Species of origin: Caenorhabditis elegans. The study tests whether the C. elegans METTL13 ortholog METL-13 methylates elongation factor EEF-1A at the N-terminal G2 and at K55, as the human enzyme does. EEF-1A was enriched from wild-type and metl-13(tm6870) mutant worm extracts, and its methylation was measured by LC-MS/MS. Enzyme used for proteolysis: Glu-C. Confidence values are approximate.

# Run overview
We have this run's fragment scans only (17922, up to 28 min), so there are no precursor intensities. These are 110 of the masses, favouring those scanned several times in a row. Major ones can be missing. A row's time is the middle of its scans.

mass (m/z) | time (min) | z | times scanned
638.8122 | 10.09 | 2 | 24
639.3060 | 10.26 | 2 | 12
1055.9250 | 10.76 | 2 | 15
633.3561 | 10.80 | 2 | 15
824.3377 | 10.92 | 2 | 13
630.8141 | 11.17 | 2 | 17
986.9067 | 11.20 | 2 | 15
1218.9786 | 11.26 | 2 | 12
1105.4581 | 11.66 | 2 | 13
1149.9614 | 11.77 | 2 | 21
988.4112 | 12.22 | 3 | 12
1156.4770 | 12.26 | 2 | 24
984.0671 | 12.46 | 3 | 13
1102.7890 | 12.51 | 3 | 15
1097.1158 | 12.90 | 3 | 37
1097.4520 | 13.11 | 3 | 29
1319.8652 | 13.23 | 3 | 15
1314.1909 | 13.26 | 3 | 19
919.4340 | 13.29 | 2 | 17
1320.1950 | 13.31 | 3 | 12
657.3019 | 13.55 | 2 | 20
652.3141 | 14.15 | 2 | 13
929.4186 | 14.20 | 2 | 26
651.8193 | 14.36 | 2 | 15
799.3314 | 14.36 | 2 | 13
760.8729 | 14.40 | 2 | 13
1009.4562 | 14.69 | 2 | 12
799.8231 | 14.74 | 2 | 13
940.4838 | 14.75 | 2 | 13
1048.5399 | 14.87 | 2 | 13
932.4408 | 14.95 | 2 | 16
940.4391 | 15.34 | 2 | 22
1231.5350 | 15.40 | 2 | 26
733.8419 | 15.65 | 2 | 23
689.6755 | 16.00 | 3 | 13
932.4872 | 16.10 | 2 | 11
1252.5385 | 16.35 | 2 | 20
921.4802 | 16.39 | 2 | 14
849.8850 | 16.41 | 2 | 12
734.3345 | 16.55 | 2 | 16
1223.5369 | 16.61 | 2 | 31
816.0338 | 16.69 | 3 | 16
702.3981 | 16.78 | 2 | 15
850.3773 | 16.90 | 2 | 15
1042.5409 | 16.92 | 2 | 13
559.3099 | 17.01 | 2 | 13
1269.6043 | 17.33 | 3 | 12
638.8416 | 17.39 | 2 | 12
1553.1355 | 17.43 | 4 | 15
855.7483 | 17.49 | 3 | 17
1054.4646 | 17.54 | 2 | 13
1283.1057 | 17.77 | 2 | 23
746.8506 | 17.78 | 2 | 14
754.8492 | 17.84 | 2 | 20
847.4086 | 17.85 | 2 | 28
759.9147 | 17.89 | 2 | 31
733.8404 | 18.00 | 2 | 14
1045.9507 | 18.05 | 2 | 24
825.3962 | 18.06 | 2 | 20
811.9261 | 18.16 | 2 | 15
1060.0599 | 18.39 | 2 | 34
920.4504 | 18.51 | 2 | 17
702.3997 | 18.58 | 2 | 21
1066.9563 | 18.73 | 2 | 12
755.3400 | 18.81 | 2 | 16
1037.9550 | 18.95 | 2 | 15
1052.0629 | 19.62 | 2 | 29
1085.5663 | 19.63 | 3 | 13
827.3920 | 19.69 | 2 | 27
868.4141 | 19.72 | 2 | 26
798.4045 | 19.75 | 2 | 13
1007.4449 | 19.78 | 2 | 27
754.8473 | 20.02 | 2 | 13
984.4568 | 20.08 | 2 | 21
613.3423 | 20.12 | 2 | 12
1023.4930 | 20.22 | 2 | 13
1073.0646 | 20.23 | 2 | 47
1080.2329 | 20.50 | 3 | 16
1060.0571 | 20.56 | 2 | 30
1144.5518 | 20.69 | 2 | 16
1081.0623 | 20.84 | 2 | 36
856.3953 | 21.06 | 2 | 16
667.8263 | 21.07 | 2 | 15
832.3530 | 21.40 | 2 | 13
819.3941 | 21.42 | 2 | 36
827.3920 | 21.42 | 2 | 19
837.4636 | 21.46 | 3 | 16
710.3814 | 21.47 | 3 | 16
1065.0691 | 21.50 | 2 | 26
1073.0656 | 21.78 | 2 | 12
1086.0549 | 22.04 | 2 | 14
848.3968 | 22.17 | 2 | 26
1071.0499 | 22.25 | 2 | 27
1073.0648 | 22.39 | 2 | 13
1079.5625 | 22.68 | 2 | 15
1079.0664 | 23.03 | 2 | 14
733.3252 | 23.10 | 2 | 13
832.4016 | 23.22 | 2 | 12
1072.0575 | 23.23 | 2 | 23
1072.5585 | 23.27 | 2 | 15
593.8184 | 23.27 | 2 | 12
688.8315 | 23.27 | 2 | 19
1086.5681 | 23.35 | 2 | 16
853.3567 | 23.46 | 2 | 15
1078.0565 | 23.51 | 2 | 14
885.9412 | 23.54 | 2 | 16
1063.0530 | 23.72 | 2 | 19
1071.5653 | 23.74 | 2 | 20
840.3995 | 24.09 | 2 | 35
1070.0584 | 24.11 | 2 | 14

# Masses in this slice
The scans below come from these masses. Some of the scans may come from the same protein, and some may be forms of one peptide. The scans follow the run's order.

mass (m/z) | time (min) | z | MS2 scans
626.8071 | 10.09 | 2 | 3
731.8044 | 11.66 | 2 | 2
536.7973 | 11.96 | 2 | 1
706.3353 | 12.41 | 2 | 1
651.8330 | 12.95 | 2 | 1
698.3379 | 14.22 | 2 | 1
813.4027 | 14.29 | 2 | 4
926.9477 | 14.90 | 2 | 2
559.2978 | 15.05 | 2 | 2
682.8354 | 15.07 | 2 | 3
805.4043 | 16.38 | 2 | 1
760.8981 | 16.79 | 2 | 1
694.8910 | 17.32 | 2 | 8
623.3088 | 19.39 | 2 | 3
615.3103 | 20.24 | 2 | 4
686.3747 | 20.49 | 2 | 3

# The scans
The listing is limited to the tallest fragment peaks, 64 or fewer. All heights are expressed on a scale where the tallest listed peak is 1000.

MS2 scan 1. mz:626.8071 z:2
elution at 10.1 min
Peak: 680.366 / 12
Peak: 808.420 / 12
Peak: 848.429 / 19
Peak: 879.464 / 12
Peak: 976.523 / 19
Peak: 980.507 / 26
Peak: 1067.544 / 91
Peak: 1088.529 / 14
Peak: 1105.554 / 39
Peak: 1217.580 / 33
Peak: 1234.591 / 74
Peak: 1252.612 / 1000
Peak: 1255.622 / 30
Match: GQSTAQKFKEE
Match confidence: 99%
Fragment annotation: y5 (680.366), y6 (808.420), b8 (848.429), y7 (879.464), b9 (976.523), y8 (980.507), y9 (1067.544), b10-NH3 (1088.529), b10 (1105.554), precursor (1252.612)

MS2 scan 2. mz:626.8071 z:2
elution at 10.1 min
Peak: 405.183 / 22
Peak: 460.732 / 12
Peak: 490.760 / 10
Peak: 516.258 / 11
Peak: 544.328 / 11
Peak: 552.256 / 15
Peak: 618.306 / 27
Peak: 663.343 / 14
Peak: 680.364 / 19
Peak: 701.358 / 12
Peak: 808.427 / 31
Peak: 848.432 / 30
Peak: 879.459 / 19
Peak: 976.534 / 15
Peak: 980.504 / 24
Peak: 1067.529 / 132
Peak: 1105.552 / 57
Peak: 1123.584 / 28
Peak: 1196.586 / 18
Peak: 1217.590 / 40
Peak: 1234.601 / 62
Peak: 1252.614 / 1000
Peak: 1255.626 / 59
The same precursor as scan 1 and at about the same time. Recurring here: that scan's b8, b9, b10, y5, y6, y7, y8 and y9.
Match: GQSTAQKFKEE
Match confidence: 99%
Fragment annotation: y8 2+ (490.760), y4 (552.256), precursor-NH3 2+ (618.306), y5-NH3 (663.343), y5 (680.364), b7 (701.358), y6 (808.427), b8 (848.432), y7 (879.459), b9 (976.534), y8 (980.504), y9 (1067.529), b10 (1105.552), precursor (1252.614)

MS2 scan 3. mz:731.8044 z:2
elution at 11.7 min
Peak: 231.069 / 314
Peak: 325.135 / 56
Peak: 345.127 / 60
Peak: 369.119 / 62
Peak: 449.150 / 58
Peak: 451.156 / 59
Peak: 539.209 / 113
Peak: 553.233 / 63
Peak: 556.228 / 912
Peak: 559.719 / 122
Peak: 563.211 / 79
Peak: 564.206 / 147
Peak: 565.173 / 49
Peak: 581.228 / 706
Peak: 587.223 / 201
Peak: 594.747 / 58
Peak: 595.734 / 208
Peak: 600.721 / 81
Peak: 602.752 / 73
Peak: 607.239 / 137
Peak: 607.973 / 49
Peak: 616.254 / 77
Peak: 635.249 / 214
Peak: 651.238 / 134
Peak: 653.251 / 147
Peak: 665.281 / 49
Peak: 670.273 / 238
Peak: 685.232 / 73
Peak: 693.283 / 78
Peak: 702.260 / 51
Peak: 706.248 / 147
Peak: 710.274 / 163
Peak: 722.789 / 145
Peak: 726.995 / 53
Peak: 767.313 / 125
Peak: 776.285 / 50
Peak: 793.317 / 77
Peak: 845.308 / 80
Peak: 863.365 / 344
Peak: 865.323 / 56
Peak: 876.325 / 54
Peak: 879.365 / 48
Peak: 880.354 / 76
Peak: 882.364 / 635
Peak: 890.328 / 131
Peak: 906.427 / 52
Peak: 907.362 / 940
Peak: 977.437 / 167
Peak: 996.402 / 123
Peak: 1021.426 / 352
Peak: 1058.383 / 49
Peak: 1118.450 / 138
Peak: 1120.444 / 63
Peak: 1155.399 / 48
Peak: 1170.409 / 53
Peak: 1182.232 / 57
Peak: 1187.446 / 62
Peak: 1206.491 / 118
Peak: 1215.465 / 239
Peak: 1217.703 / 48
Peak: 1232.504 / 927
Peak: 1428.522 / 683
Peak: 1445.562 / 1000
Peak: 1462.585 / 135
Match: unassigned

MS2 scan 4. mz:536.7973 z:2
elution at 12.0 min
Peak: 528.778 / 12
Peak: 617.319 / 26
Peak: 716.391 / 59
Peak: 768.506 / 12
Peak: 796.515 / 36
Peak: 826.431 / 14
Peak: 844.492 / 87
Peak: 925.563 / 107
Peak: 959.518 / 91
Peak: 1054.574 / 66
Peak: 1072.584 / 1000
Match: LDKVRALEE
Match confidence: 99%
Fragment annotation: y5 (617.319), y6 (716.391), a7 (768.506), b7 (796.515), y7 (844.492), b8 (925.563), y8 (959.518)

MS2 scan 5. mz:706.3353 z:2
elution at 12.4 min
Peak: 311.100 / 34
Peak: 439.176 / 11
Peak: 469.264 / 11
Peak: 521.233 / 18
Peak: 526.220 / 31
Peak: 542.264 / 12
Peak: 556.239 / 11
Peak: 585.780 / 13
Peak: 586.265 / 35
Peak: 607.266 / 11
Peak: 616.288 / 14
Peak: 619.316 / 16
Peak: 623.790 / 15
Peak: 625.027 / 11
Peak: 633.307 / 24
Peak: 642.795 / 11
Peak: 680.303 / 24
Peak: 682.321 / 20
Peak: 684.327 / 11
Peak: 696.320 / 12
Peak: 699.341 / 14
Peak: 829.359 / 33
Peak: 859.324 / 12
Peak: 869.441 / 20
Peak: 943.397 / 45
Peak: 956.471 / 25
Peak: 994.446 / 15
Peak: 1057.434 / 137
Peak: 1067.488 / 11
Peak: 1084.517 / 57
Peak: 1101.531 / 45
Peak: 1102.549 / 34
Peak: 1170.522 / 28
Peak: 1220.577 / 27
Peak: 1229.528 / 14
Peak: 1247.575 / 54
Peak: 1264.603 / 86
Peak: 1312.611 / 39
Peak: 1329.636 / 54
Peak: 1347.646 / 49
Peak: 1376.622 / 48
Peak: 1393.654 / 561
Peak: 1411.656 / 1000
Match: QLLNNM[+15.9949]RSQYE
Match confidence: 99%
Fragment annotation: y3 (439.176), y4 (526.220), b9-H2O 2+ (542.264), y10-H2O 2+ (633.307), y5 (682.321), y6 (829.359), b7-NH3 (869.441), y7 (943.397), b8-NH3 (956.471), y8 (1057.434), b9-NH3 (1084.517), b9 (1101.531), y9 (1170.522), b10-NH3 (1247.575), b10 (1264.603), precursor (1411.656)

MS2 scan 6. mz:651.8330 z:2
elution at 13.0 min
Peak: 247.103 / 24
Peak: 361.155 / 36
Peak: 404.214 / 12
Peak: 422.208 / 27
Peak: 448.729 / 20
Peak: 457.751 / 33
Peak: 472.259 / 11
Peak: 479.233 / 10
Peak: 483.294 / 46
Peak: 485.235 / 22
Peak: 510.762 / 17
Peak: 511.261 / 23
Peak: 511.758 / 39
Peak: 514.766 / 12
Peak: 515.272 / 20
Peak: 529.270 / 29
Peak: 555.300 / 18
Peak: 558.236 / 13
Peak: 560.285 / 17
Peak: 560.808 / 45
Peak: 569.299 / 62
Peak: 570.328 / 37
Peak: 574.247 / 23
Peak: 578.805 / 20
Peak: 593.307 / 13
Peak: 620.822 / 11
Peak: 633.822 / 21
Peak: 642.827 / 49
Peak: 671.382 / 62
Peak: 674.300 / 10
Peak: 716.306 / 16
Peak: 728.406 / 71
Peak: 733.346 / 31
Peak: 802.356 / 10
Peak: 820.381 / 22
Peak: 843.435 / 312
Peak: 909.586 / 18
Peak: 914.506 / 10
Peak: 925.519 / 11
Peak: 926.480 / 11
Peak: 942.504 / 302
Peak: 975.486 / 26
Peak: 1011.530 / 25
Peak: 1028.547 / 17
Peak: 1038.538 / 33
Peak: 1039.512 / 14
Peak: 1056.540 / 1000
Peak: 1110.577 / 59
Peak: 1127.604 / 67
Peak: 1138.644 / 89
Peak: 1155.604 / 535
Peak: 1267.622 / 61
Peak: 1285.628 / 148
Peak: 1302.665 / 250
Match: LRNVSTGDVNVE
Match confidence: 99%
Fragment annotation: y5-NH3 (558.236), b11-H2O 2+ (569.299), b5 (570.328), precursor-H2O 2+ (642.827), b6 (671.382), y7-NH3 (716.306), b7 (728.406), y7 (733.346), y8-H2O (802.356), y8 (820.381), b8 (843.435), a9 (914.506), b9 (942.504), a10 (1028.547), b10-H2O (1038.538), b10-NH3 (1039.512), b10 (1056.540), b11 (1155.604), precursor (1302.665)

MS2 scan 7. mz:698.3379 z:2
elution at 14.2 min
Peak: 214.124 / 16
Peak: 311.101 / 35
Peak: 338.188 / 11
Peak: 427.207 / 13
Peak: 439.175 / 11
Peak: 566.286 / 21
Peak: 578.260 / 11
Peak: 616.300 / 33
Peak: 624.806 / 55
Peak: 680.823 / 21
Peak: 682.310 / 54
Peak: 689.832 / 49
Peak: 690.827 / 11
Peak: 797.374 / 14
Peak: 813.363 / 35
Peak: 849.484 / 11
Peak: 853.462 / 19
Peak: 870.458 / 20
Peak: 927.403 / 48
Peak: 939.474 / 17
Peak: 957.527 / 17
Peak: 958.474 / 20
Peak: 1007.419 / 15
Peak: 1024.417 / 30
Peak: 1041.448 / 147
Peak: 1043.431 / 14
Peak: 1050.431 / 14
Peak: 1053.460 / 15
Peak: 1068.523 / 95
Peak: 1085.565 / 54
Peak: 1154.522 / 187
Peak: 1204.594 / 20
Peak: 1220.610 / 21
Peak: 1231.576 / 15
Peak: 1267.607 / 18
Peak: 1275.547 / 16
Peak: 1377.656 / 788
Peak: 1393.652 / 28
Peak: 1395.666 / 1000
Relative to scan 5, the neutral mass is about 15.99 Da lighter. Recurring here: scan 5's y3 and y5. Moved by the same mass: scan 5's y6 to 813.363, y7 to 927.403, y8 to 1041.448, y9 to 1154.522.
Match: QLLNNMRSQYE
Match confidence: 99%
Fragment annotation: y3 (439.175), b5-NH3 (566.286), b10-NH3 2+ (616.300), b10 2+ (624.806), y5 (682.310), precursor-NH3 2+ (689.832), y6 (813.363), b7 (870.458), y7 (927.403), b8-H2O (939.474), y8-NH3 (1024.417), y8 (1041.448), b9-NH3 (1068.523), b9 (1085.565), y9 (1154.522), b10-NH3 (1231.576), y10 (1267.607), precursor (1395.666)

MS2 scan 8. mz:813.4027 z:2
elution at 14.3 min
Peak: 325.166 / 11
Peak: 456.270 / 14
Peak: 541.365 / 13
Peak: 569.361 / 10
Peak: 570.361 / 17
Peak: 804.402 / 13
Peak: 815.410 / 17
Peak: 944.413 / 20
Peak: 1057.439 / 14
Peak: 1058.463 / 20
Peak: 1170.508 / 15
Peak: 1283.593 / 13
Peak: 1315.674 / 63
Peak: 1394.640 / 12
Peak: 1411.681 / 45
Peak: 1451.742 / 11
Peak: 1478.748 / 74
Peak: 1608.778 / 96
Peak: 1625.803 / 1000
Against scan 5, this peptide measures about 214.13 Da heavier. Shared peaks include scan 5's y8 and y9. Shifted by that mass: scan 5's b9 to 1315.674 (b11 here), b10 to 1478.748 (b12 here).
Match: LTQLLNNM[+15.9949]RSQYE
Match confidence: 99%
Fragment annotation: a5 (541.365), b5 (569.361), precursor-H2O 2+ (804.402), y8 (1057.439), y9 (1170.508), y10 (1283.593), b11 (1315.674), y11-NH3 (1394.640), y11 (1411.681), b12 (1478.748)

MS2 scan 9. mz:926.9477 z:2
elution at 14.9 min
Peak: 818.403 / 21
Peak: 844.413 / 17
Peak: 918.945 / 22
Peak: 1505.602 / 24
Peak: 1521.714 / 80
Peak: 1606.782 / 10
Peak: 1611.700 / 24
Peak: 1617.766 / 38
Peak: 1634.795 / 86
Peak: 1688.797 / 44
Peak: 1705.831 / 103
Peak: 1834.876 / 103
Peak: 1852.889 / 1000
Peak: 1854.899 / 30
Match: QLLNNM[+15.9949]RSQYEQLAE
Match confidence: 60%
Next best: something unlisted (prob. 40%)
Fragment annotation: b14-H2O 2+ (844.413), b12 (1521.714), b13-NH3 (1617.766), b13 (1634.795), b14-NH3 (1688.797), b14 (1705.831), precursor (1852.889)

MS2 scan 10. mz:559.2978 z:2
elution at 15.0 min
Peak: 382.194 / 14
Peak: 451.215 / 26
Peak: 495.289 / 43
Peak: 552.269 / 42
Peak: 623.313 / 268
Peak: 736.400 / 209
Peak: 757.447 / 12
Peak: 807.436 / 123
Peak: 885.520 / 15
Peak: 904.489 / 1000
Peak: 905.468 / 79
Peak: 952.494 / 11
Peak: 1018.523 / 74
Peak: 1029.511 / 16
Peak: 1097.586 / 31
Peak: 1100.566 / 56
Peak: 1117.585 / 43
Match: VNPAIATRFE
Match confidence: 99%
Fragment annotation: b5 (495.289), y4 (552.269), y5 (623.313), y6 (736.400), y7 (807.436), y8 (904.489), y9 (1018.523)

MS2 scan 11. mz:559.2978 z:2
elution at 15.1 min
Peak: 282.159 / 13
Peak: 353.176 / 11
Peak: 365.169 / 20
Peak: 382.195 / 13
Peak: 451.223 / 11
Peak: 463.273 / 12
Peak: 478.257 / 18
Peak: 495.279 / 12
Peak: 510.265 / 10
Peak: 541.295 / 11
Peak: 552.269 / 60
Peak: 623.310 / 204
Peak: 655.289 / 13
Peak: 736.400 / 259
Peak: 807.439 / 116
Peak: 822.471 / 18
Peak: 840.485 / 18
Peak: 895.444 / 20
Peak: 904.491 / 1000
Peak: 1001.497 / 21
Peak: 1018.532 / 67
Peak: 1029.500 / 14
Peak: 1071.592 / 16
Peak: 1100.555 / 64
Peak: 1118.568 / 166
Same precursor as scan 10 and at about the same time. Recurring here: scan 10's y4, y5, y6, y7, y8 and y9.
Match: VNPAIATRFE
Match confidence: 99%
Fragment annotation: y3 (451.223), b5-NH3 (478.257), y4 (552.269), y5 (623.310), y6 (736.400), y7 (807.439), y8 (904.491), y9-NH3 (1001.497), y9 (1018.532)

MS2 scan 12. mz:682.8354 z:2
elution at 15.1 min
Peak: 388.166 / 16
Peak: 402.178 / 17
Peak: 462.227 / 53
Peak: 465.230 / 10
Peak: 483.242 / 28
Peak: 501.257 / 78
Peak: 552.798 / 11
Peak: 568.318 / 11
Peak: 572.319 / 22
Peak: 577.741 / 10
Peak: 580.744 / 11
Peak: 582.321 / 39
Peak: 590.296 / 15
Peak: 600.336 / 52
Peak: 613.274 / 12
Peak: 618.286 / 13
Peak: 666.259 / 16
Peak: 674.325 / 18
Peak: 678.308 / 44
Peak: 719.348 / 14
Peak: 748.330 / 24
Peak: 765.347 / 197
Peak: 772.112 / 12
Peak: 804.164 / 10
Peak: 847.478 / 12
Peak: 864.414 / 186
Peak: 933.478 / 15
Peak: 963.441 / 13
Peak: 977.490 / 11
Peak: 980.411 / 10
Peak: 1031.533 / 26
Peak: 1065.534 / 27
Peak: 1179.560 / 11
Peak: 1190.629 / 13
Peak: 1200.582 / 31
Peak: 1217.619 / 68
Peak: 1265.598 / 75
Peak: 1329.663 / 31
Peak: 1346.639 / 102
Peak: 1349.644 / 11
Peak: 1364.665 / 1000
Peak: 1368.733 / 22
Match: VSNSLVSSEKWE
Match confidence: 99%
Fragment annotation: y3 (462.227), b5 (501.257), b6-H2O (582.321), b6 (600.336), precursor-NH3 2+ (674.325), y5 (678.308), y6 (765.347), y7 (864.414), y8 (977.490), b10 (1031.533), b11-NH3 (1200.582), b11 (1217.619), y11 (1265.598), precursor (1364.665)

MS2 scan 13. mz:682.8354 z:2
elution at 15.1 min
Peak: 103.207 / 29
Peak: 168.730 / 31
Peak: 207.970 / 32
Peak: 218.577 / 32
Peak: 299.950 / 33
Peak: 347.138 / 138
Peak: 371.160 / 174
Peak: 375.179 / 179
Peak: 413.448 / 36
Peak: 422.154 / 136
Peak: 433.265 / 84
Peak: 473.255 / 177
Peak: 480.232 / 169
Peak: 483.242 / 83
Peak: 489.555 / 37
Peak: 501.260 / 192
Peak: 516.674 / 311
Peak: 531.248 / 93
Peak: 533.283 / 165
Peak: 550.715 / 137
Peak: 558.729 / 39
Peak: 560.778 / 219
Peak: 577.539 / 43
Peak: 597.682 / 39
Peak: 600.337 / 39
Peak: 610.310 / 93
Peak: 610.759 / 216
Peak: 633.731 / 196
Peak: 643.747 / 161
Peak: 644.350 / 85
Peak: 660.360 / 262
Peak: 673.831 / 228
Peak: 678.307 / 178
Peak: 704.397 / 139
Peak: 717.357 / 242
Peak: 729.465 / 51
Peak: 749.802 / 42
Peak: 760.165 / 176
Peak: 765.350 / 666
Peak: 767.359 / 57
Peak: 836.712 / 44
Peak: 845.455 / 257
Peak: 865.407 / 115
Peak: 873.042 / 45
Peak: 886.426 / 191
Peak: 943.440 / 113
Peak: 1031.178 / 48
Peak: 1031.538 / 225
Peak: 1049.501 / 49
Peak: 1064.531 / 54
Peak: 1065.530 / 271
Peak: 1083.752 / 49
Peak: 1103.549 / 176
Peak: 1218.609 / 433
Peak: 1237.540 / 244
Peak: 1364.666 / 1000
The same precursor as scan 12 and at about the same time. Shared peaks include scan 12's b5, b6, b10, y5 and y6.
Match: VSNSLVSSEKWE
Match confidence: 90%
Fragment annotation: b4-NH3 (371.160), b5 (501.260), b6 (600.337), precursor-H2O 2+ (673.831), y5 (678.307), y6 (765.350), b9-NH3 (886.426), b10 (1031.538), y9 (1064.531), precursor (1364.666)

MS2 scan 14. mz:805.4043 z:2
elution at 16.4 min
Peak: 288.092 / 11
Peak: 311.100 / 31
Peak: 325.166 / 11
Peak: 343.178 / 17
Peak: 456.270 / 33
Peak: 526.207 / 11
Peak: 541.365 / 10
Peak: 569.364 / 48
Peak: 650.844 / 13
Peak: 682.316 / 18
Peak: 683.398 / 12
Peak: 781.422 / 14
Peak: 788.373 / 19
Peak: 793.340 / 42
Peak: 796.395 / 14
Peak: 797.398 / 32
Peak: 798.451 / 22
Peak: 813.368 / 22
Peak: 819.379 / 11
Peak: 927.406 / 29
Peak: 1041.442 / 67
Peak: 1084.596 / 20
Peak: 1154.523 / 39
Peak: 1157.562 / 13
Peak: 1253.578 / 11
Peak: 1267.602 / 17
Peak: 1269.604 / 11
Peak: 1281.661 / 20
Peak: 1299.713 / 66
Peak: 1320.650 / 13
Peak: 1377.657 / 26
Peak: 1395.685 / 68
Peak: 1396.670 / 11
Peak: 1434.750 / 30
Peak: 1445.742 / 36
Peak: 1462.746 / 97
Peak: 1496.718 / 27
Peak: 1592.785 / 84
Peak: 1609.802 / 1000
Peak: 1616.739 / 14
Compared with scan 8, this peptide measures about 16.00 Da lighter. The peaks in common include that scan's b5. Shifted by that mass: that scan's b12 to 1462.746, y8 to 1041.442, y9 to 1154.523, y10 to 1267.602, y11 to 1395.685.
Match: LTQLLNNMRSQYE
Match confidence: 99%
Fragment annotation: y4 (526.207), b5 (569.364), y5 (682.316), b6 (683.398), precursor-H2O 2+ (796.395), y6 (813.368), y7 (927.406), y8 (1041.442), b9 (1084.596), y9 (1154.523), y10 (1267.602), b11-H2O (1281.661), y11-H2O (1377.657), y11 (1395.685), a12 (1434.750), b12-NH3 (1445.742), b12 (1462.746), y12 (1496.718), precursor (1609.802)

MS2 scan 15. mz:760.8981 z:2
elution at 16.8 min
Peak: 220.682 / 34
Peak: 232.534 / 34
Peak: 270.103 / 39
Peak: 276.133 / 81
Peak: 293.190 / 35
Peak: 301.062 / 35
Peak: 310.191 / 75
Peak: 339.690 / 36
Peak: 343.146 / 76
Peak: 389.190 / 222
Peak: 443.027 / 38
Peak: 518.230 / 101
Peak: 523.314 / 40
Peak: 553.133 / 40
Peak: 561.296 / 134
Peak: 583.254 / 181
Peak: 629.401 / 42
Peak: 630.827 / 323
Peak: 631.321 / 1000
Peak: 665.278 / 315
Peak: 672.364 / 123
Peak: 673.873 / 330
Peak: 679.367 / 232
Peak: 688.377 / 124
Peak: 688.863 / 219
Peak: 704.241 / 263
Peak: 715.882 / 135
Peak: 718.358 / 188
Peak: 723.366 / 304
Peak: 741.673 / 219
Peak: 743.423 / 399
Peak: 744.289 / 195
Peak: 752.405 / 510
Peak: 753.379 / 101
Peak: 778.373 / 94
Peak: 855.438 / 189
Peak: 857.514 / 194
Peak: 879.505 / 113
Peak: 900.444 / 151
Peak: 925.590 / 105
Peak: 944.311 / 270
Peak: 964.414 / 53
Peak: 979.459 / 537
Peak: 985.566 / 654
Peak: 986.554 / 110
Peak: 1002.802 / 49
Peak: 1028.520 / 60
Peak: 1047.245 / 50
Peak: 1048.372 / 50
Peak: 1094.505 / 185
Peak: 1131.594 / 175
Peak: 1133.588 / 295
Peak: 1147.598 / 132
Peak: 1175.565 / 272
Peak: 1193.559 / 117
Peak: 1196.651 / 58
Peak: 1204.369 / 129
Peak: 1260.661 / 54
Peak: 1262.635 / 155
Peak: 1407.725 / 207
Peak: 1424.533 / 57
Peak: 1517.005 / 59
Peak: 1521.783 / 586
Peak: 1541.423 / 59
Match: LTLTKADLEM[+15.9949]QIE
Match confidence: 85%
Next best: something unlisted (prob. 15%)
Fragment annotation: y4-H2O (518.230), b11 2+ (630.827), y5 (665.278), b7 (743.423), y6 (778.373), y8 (964.414), b9 (985.566), y9-CH4SO (1028.520), y10-H2O (1175.565), y10 (1193.559), b11-CH4SO (1196.651), b11 (1260.661), y12 (1407.725)

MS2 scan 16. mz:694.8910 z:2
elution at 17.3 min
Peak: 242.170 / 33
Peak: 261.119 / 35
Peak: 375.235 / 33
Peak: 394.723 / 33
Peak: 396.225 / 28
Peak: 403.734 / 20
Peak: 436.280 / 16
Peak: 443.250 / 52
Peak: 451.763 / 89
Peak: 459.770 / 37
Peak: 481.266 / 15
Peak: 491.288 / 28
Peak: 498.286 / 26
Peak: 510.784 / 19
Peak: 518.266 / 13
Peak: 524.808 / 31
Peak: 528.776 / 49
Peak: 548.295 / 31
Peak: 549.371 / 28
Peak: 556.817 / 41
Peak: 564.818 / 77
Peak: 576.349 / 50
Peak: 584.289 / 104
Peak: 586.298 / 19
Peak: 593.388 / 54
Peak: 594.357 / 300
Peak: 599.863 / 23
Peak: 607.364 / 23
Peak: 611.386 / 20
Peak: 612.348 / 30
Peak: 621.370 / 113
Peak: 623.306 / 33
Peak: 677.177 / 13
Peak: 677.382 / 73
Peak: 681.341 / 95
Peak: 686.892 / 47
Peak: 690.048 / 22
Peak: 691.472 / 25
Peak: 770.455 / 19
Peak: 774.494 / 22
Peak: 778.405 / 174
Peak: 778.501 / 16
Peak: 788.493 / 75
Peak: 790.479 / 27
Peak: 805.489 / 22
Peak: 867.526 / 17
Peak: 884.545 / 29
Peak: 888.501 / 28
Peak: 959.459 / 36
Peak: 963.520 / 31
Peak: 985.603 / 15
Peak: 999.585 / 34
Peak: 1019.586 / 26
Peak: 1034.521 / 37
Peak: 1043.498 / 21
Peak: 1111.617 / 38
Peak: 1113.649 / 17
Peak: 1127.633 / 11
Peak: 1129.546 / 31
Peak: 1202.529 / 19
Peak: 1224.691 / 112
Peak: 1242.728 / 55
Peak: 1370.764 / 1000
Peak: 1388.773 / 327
Match: QQLKIPPPPEIE
Match confidence: 99%
Fragment annotation: b4-NH3 (481.266), b9-H2O 2+ (491.288), b10 2+ (564.818), y5 (584.289), b5-H2O (593.388), b5-NH3 (594.357), b5 (611.386), b11-H2O 2+ (612.348), b11 2+ (621.370), y6 (681.341), y7 (778.405), b7 (805.489), b8-H2O (884.545), b9 (999.585), y9 (1019.586), b10-NH3 (1111.617), b11-NH3 (1224.691), y11-H2O (1242.728), precursor (1388.773)

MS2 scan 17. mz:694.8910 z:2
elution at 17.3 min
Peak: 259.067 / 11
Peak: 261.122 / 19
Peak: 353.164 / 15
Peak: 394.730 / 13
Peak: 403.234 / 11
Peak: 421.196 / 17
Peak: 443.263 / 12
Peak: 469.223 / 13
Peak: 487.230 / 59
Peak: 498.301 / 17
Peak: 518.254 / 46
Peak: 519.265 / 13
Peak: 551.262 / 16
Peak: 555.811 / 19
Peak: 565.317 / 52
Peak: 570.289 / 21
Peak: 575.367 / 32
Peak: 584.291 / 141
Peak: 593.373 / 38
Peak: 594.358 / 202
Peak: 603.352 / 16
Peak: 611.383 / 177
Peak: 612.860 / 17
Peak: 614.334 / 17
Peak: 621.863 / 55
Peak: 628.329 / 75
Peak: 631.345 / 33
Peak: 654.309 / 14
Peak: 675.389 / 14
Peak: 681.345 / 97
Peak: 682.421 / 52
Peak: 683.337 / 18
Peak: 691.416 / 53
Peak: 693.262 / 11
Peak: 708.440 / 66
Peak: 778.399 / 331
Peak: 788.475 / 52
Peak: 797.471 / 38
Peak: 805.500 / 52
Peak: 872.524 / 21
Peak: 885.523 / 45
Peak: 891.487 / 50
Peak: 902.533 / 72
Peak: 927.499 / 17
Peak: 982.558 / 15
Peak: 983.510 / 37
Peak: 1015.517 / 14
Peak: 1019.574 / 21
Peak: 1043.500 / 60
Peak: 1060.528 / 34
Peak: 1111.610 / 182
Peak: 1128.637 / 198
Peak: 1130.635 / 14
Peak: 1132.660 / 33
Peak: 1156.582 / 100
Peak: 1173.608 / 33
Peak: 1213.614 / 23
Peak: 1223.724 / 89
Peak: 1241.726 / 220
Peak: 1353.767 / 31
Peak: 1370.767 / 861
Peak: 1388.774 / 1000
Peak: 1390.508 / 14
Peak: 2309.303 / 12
The same precursor as scan 16 and at about the same time. Shared peaks include that scan's b5, b7, y5, y6, y7 and y9.
Match: QQLKIPPPPEIE
Match confidence: 99%
Fragment annotation: b7-NH3 2+ (394.730), b8-NH3 2+ (443.263), y4-H2O (469.223), b4 (498.301), b10-H2O 2+ (555.811), y5 (584.291), b5-H2O (593.373), b5-NH3 (594.358), b5 (611.383), b11-NH3 2+ (612.860), y11-H2O 2+ (621.863), PPPPEI internal (631.345), y6 (681.345), b6-NH3 (691.416), b6 (708.440), y7 (778.399), b7-NH3 (788.475), b7 (805.500), b8-NH3 (885.523), y8 (891.487), b8 (902.533), b9-NH3 (982.558), y9 (1019.574), b10-NH3 (1111.610), b10 (1128.637), y10 (1132.660), b11-H2O (1223.724), b11 (1241.726), precursor (1388.774)

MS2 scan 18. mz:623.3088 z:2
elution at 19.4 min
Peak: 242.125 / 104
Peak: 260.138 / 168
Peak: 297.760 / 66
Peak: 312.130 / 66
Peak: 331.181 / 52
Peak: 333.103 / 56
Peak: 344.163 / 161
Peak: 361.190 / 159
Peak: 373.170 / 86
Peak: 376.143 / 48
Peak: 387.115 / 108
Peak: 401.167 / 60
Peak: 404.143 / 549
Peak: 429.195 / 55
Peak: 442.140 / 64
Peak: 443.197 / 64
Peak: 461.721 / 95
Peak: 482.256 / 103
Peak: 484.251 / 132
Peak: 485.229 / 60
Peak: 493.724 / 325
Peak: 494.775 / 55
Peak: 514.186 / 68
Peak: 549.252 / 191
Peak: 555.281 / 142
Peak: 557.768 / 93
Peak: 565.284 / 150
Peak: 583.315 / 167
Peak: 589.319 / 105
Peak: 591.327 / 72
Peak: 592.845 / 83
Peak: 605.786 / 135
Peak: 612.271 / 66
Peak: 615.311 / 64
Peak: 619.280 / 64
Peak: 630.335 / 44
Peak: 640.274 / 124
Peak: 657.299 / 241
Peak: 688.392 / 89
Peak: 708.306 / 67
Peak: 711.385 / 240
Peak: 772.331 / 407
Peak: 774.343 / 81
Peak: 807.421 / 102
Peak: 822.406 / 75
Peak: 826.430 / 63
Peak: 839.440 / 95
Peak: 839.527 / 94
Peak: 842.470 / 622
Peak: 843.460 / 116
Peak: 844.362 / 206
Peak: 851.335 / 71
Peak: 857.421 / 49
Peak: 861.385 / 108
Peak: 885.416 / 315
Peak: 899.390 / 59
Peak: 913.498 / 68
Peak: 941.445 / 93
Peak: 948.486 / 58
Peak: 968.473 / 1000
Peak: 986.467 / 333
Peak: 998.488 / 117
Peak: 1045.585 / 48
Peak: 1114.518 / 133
Match: M[+15.9949]NAAPGVDLTQL
Match confidence: 99%
Fragment annotation: y5 (589.319), b7-NH3 (640.274), b7 (657.299), y6 (688.392), b8 (772.331), y8 (842.470), a9 (857.421), b9 (885.416), y9 (913.498), b10 (986.467), b11 (1114.518)

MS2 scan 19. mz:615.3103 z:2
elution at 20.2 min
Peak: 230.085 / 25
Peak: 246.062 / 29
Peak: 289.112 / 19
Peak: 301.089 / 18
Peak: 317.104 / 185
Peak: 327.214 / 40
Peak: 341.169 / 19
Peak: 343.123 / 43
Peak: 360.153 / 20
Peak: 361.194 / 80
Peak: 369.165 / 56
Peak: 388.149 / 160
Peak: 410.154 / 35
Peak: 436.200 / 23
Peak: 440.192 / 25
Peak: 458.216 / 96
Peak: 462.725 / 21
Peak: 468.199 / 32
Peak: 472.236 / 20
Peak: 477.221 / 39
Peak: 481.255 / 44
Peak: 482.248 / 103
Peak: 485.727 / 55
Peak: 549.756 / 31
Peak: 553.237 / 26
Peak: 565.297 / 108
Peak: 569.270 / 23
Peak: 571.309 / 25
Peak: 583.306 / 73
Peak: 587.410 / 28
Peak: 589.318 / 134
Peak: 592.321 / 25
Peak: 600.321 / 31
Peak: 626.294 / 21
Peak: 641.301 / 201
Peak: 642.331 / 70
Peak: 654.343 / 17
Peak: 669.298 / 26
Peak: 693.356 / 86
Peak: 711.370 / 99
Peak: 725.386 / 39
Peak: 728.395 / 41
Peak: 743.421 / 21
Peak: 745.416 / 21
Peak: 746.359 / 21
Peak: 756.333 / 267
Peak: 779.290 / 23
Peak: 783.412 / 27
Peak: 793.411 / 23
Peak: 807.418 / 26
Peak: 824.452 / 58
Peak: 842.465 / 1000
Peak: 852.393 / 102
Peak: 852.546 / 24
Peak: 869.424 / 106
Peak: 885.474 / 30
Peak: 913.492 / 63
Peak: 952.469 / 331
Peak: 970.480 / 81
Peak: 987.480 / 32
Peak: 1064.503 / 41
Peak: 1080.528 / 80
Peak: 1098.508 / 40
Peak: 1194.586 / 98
Against scan 18, this peptide measures about 16.00 Da lighter. The peaks in common include scan 18's y5, y8 and y9. Shifted by that mass: that scan's b7 to 641.301, b8 to 756.333, b9 to 869.424, b10 to 970.480, b11 to 1098.508.
Match: MNAAPGVDLTQL
Match confidence: 99%
Fragment annotation: b5-NH3 (468.199), y5-H2O (571.309), PGVDLT internal (583.306), y5 (589.318), b7 (641.301), y7-NH3 (728.395), y7 (745.416), b8 (756.333), y8-H2O (824.452), y8 (842.465), b9-NH3 (852.393), b9 (869.424), y9 (913.492), b10-H2O (952.469), b10 (970.480), b11-H2O (1080.528), b11 (1098.508)

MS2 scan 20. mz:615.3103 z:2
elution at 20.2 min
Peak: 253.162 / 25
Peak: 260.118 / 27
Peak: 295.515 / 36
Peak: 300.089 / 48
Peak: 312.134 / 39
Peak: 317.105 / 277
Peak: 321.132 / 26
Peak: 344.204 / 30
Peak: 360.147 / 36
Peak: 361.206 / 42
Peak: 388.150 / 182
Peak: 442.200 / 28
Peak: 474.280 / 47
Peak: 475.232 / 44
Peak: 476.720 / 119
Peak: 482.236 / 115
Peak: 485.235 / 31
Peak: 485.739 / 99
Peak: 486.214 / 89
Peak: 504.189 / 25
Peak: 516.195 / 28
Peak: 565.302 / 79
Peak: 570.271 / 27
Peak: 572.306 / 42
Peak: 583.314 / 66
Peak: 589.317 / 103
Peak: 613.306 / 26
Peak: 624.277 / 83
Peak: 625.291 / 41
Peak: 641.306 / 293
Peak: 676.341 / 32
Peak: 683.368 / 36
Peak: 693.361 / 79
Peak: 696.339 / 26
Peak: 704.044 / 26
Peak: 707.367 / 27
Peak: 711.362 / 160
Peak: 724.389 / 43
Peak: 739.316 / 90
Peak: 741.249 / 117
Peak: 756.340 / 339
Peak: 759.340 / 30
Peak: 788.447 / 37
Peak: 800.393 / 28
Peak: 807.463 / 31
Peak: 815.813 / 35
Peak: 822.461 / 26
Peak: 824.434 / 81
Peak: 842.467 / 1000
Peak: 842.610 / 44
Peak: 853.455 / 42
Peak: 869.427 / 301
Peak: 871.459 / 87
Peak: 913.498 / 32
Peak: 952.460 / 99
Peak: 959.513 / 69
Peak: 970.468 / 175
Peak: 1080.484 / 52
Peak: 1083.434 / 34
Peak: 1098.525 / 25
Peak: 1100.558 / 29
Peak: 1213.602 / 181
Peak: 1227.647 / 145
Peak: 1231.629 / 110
Same precursor as scan 19 and at about the same time. Shared peaks include that scan's b7, b8, b9, b10, b11, y5, y8 and y9.
Match: MNAAPGVDLTQL
Match confidence: 99%
Fragment annotation: y3 (361.206), y5 (589.317), b7-NH3 (624.277), b7 (641.306), b8-NH3 (739.316), b8 (756.340), y8 (842.467), b9 (869.427), y9 (913.498), b10-H2O (952.460), b10 (970.468), b11 (1098.525)

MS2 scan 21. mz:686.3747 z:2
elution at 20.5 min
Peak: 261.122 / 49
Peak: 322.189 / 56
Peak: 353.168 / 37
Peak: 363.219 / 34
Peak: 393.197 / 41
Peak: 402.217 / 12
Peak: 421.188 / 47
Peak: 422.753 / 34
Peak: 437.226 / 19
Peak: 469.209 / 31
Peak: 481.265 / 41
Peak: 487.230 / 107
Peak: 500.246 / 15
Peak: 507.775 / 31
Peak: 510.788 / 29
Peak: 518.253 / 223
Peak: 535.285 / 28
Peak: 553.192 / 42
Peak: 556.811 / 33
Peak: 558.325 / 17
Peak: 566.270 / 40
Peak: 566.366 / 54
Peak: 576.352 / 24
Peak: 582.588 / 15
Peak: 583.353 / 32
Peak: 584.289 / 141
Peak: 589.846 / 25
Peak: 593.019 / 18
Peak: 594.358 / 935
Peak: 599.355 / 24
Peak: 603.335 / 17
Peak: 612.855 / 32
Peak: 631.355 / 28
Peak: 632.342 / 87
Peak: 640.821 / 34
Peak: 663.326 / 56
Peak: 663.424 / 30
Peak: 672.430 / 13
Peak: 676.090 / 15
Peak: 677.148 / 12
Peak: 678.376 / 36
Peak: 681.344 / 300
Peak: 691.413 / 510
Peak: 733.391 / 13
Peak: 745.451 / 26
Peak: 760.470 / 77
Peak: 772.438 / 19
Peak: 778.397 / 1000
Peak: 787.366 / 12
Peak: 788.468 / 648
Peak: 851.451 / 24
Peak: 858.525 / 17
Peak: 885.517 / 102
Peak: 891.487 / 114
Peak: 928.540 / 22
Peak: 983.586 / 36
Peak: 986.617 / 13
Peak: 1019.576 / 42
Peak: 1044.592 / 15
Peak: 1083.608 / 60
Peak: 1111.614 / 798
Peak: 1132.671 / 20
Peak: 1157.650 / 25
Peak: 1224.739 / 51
Relative to scan 16, the neutral mass is about 17.03 Da lighter. Shared peaks include scan 16's y5, y6, y7 and y9. Shifted by that mass, divided by the ion's charge: scan 16's b5 to 594.358, b7 to 788.468, b11 2+ to 612.855.
Match: [-17.0265]-QQLKIPPPPEIE
Match confidence: 99%
Fragment annotation: y10-NH3 2+ (558.325), a5 (566.366), b5-H2O (576.352), y5 (584.289), b5 (594.358), b11 2+ (612.855), y6-H2O (663.326), y6 (681.344), b6 (691.413), a7 (760.470), y7 (778.397), b7 (788.468), b8 (885.517), y8 (891.487), y9 (1019.576), b10 (1111.614), y10 (1132.671)

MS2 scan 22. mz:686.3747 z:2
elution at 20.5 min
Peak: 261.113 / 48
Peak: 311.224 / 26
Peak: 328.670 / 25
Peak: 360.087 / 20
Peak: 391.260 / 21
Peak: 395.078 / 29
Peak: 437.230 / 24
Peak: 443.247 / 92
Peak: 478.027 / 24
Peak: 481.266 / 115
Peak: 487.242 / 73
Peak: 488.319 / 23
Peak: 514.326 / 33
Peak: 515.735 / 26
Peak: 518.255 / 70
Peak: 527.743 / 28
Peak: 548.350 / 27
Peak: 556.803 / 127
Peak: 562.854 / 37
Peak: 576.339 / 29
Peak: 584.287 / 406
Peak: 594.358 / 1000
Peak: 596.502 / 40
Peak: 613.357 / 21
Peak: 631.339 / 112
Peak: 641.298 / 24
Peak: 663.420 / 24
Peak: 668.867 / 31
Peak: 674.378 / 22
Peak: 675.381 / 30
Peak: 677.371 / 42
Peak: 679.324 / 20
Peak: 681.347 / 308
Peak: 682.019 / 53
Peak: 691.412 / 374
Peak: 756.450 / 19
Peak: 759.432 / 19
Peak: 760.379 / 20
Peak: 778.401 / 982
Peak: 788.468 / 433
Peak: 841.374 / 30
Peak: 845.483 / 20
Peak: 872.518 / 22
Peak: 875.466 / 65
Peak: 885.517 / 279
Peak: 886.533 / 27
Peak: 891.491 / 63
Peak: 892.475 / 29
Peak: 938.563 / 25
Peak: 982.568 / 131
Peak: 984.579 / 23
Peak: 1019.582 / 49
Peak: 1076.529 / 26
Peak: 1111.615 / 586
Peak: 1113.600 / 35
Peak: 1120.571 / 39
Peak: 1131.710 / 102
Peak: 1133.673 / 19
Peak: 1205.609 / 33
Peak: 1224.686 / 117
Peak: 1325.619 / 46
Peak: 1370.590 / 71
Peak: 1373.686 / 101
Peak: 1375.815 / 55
The same precursor as scan 21 and at about the same time. Shared peaks include scan 21's b7, b8, b10, y5, y6, y7, y8 and y9.
Match: [-17.0265]-QQLKIPPPPEIE
Match confidence: 99%
Fragment annotation: y4 (487.242), b5-H2O (576.339), y5 (584.287), b5 (594.358), a6 (663.420), b6-NH3 (674.378), precursor-H2O 2+ (677.371), y6 (681.347), b6 (691.412), y7-H2O (760.379), y7 (778.401), b7 (788.468), b8 (885.517), y8 (891.491), b9 (982.568), y9 (1019.582), b10 (1111.615), b11 (1224.686)

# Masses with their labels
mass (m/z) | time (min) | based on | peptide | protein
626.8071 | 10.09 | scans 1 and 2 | GQSTAQKFKEE | eelo-1
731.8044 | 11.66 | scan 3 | unlabelled | -
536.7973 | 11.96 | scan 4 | LDKVRALEE | KRT10 of Homo sapiens (or a close relative), a contaminant
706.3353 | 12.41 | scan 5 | QLLNNM[+15.9949]RSQYE | KRT10 of Homo sapiens (or a close relative), a contaminant
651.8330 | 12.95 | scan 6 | LRNVSTGDVNVE | KRT10 of Homo sapiens (or a close relative), a contaminant
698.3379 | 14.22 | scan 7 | QLLNNMRSQYE | KRT10 of Homo sapiens (or a close relative), a contaminant
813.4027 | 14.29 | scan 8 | LTQLLNNM[+15.9949]RSQYE | KRT10 of Homo sapiens (or a close relative), a contaminant
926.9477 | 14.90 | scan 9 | QLLNNM[+15.9949]RSQYEQLAE (uncertain) | KRT10 of Homo sapiens (or a close relative), a contaminant, if the peptide is right
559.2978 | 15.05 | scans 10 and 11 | VNPAIATRFE | eelo-1
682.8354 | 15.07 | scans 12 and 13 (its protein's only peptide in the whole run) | VSNSLVSSEKWE | rba-1 (rests on one peptide)
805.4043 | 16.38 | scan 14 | LTQLLNNMRSQYE | KRT10 of Homo sapiens (or a close relative), a contaminant
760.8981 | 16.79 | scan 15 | LTLTKADLEM[+15.9949]QIE | KRT10 of Homo sapiens (or a close relative), a contaminant
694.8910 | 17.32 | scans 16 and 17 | QQLKIPPPPEIE | eelo-1
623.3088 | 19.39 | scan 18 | M[+15.9949]NAAPGVDLTQL | KRT10 of Homo sapiens (or a close relative), a contaminant
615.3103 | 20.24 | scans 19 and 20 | MNAAPGVDLTQL | KRT10 of Homo sapiens (or a close relative), a contaminant
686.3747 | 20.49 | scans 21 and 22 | [-17.0265]-QQLKIPPPPEIE | eelo-1

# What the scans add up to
- Scans 1, 2, 10, 11, 16, 17, 21 and 22: 3 peptides of Early ELOngation arrest (eelo-1, Q9BKQ7). These scans cover residues 23-33 and 198-219 of its 297 residues.
- Scans 4, 5, 6, 7, 8, 14, 15, 18, 19 and 20: 6 peptides of Keratin, type I cytoskeletal 10 (KRT10, P13645, Homo sapiens), a common contaminant. These scans cover residues 161-169, 262-274 and 294-326 of its 584 residues. Scan 9 may belong here too.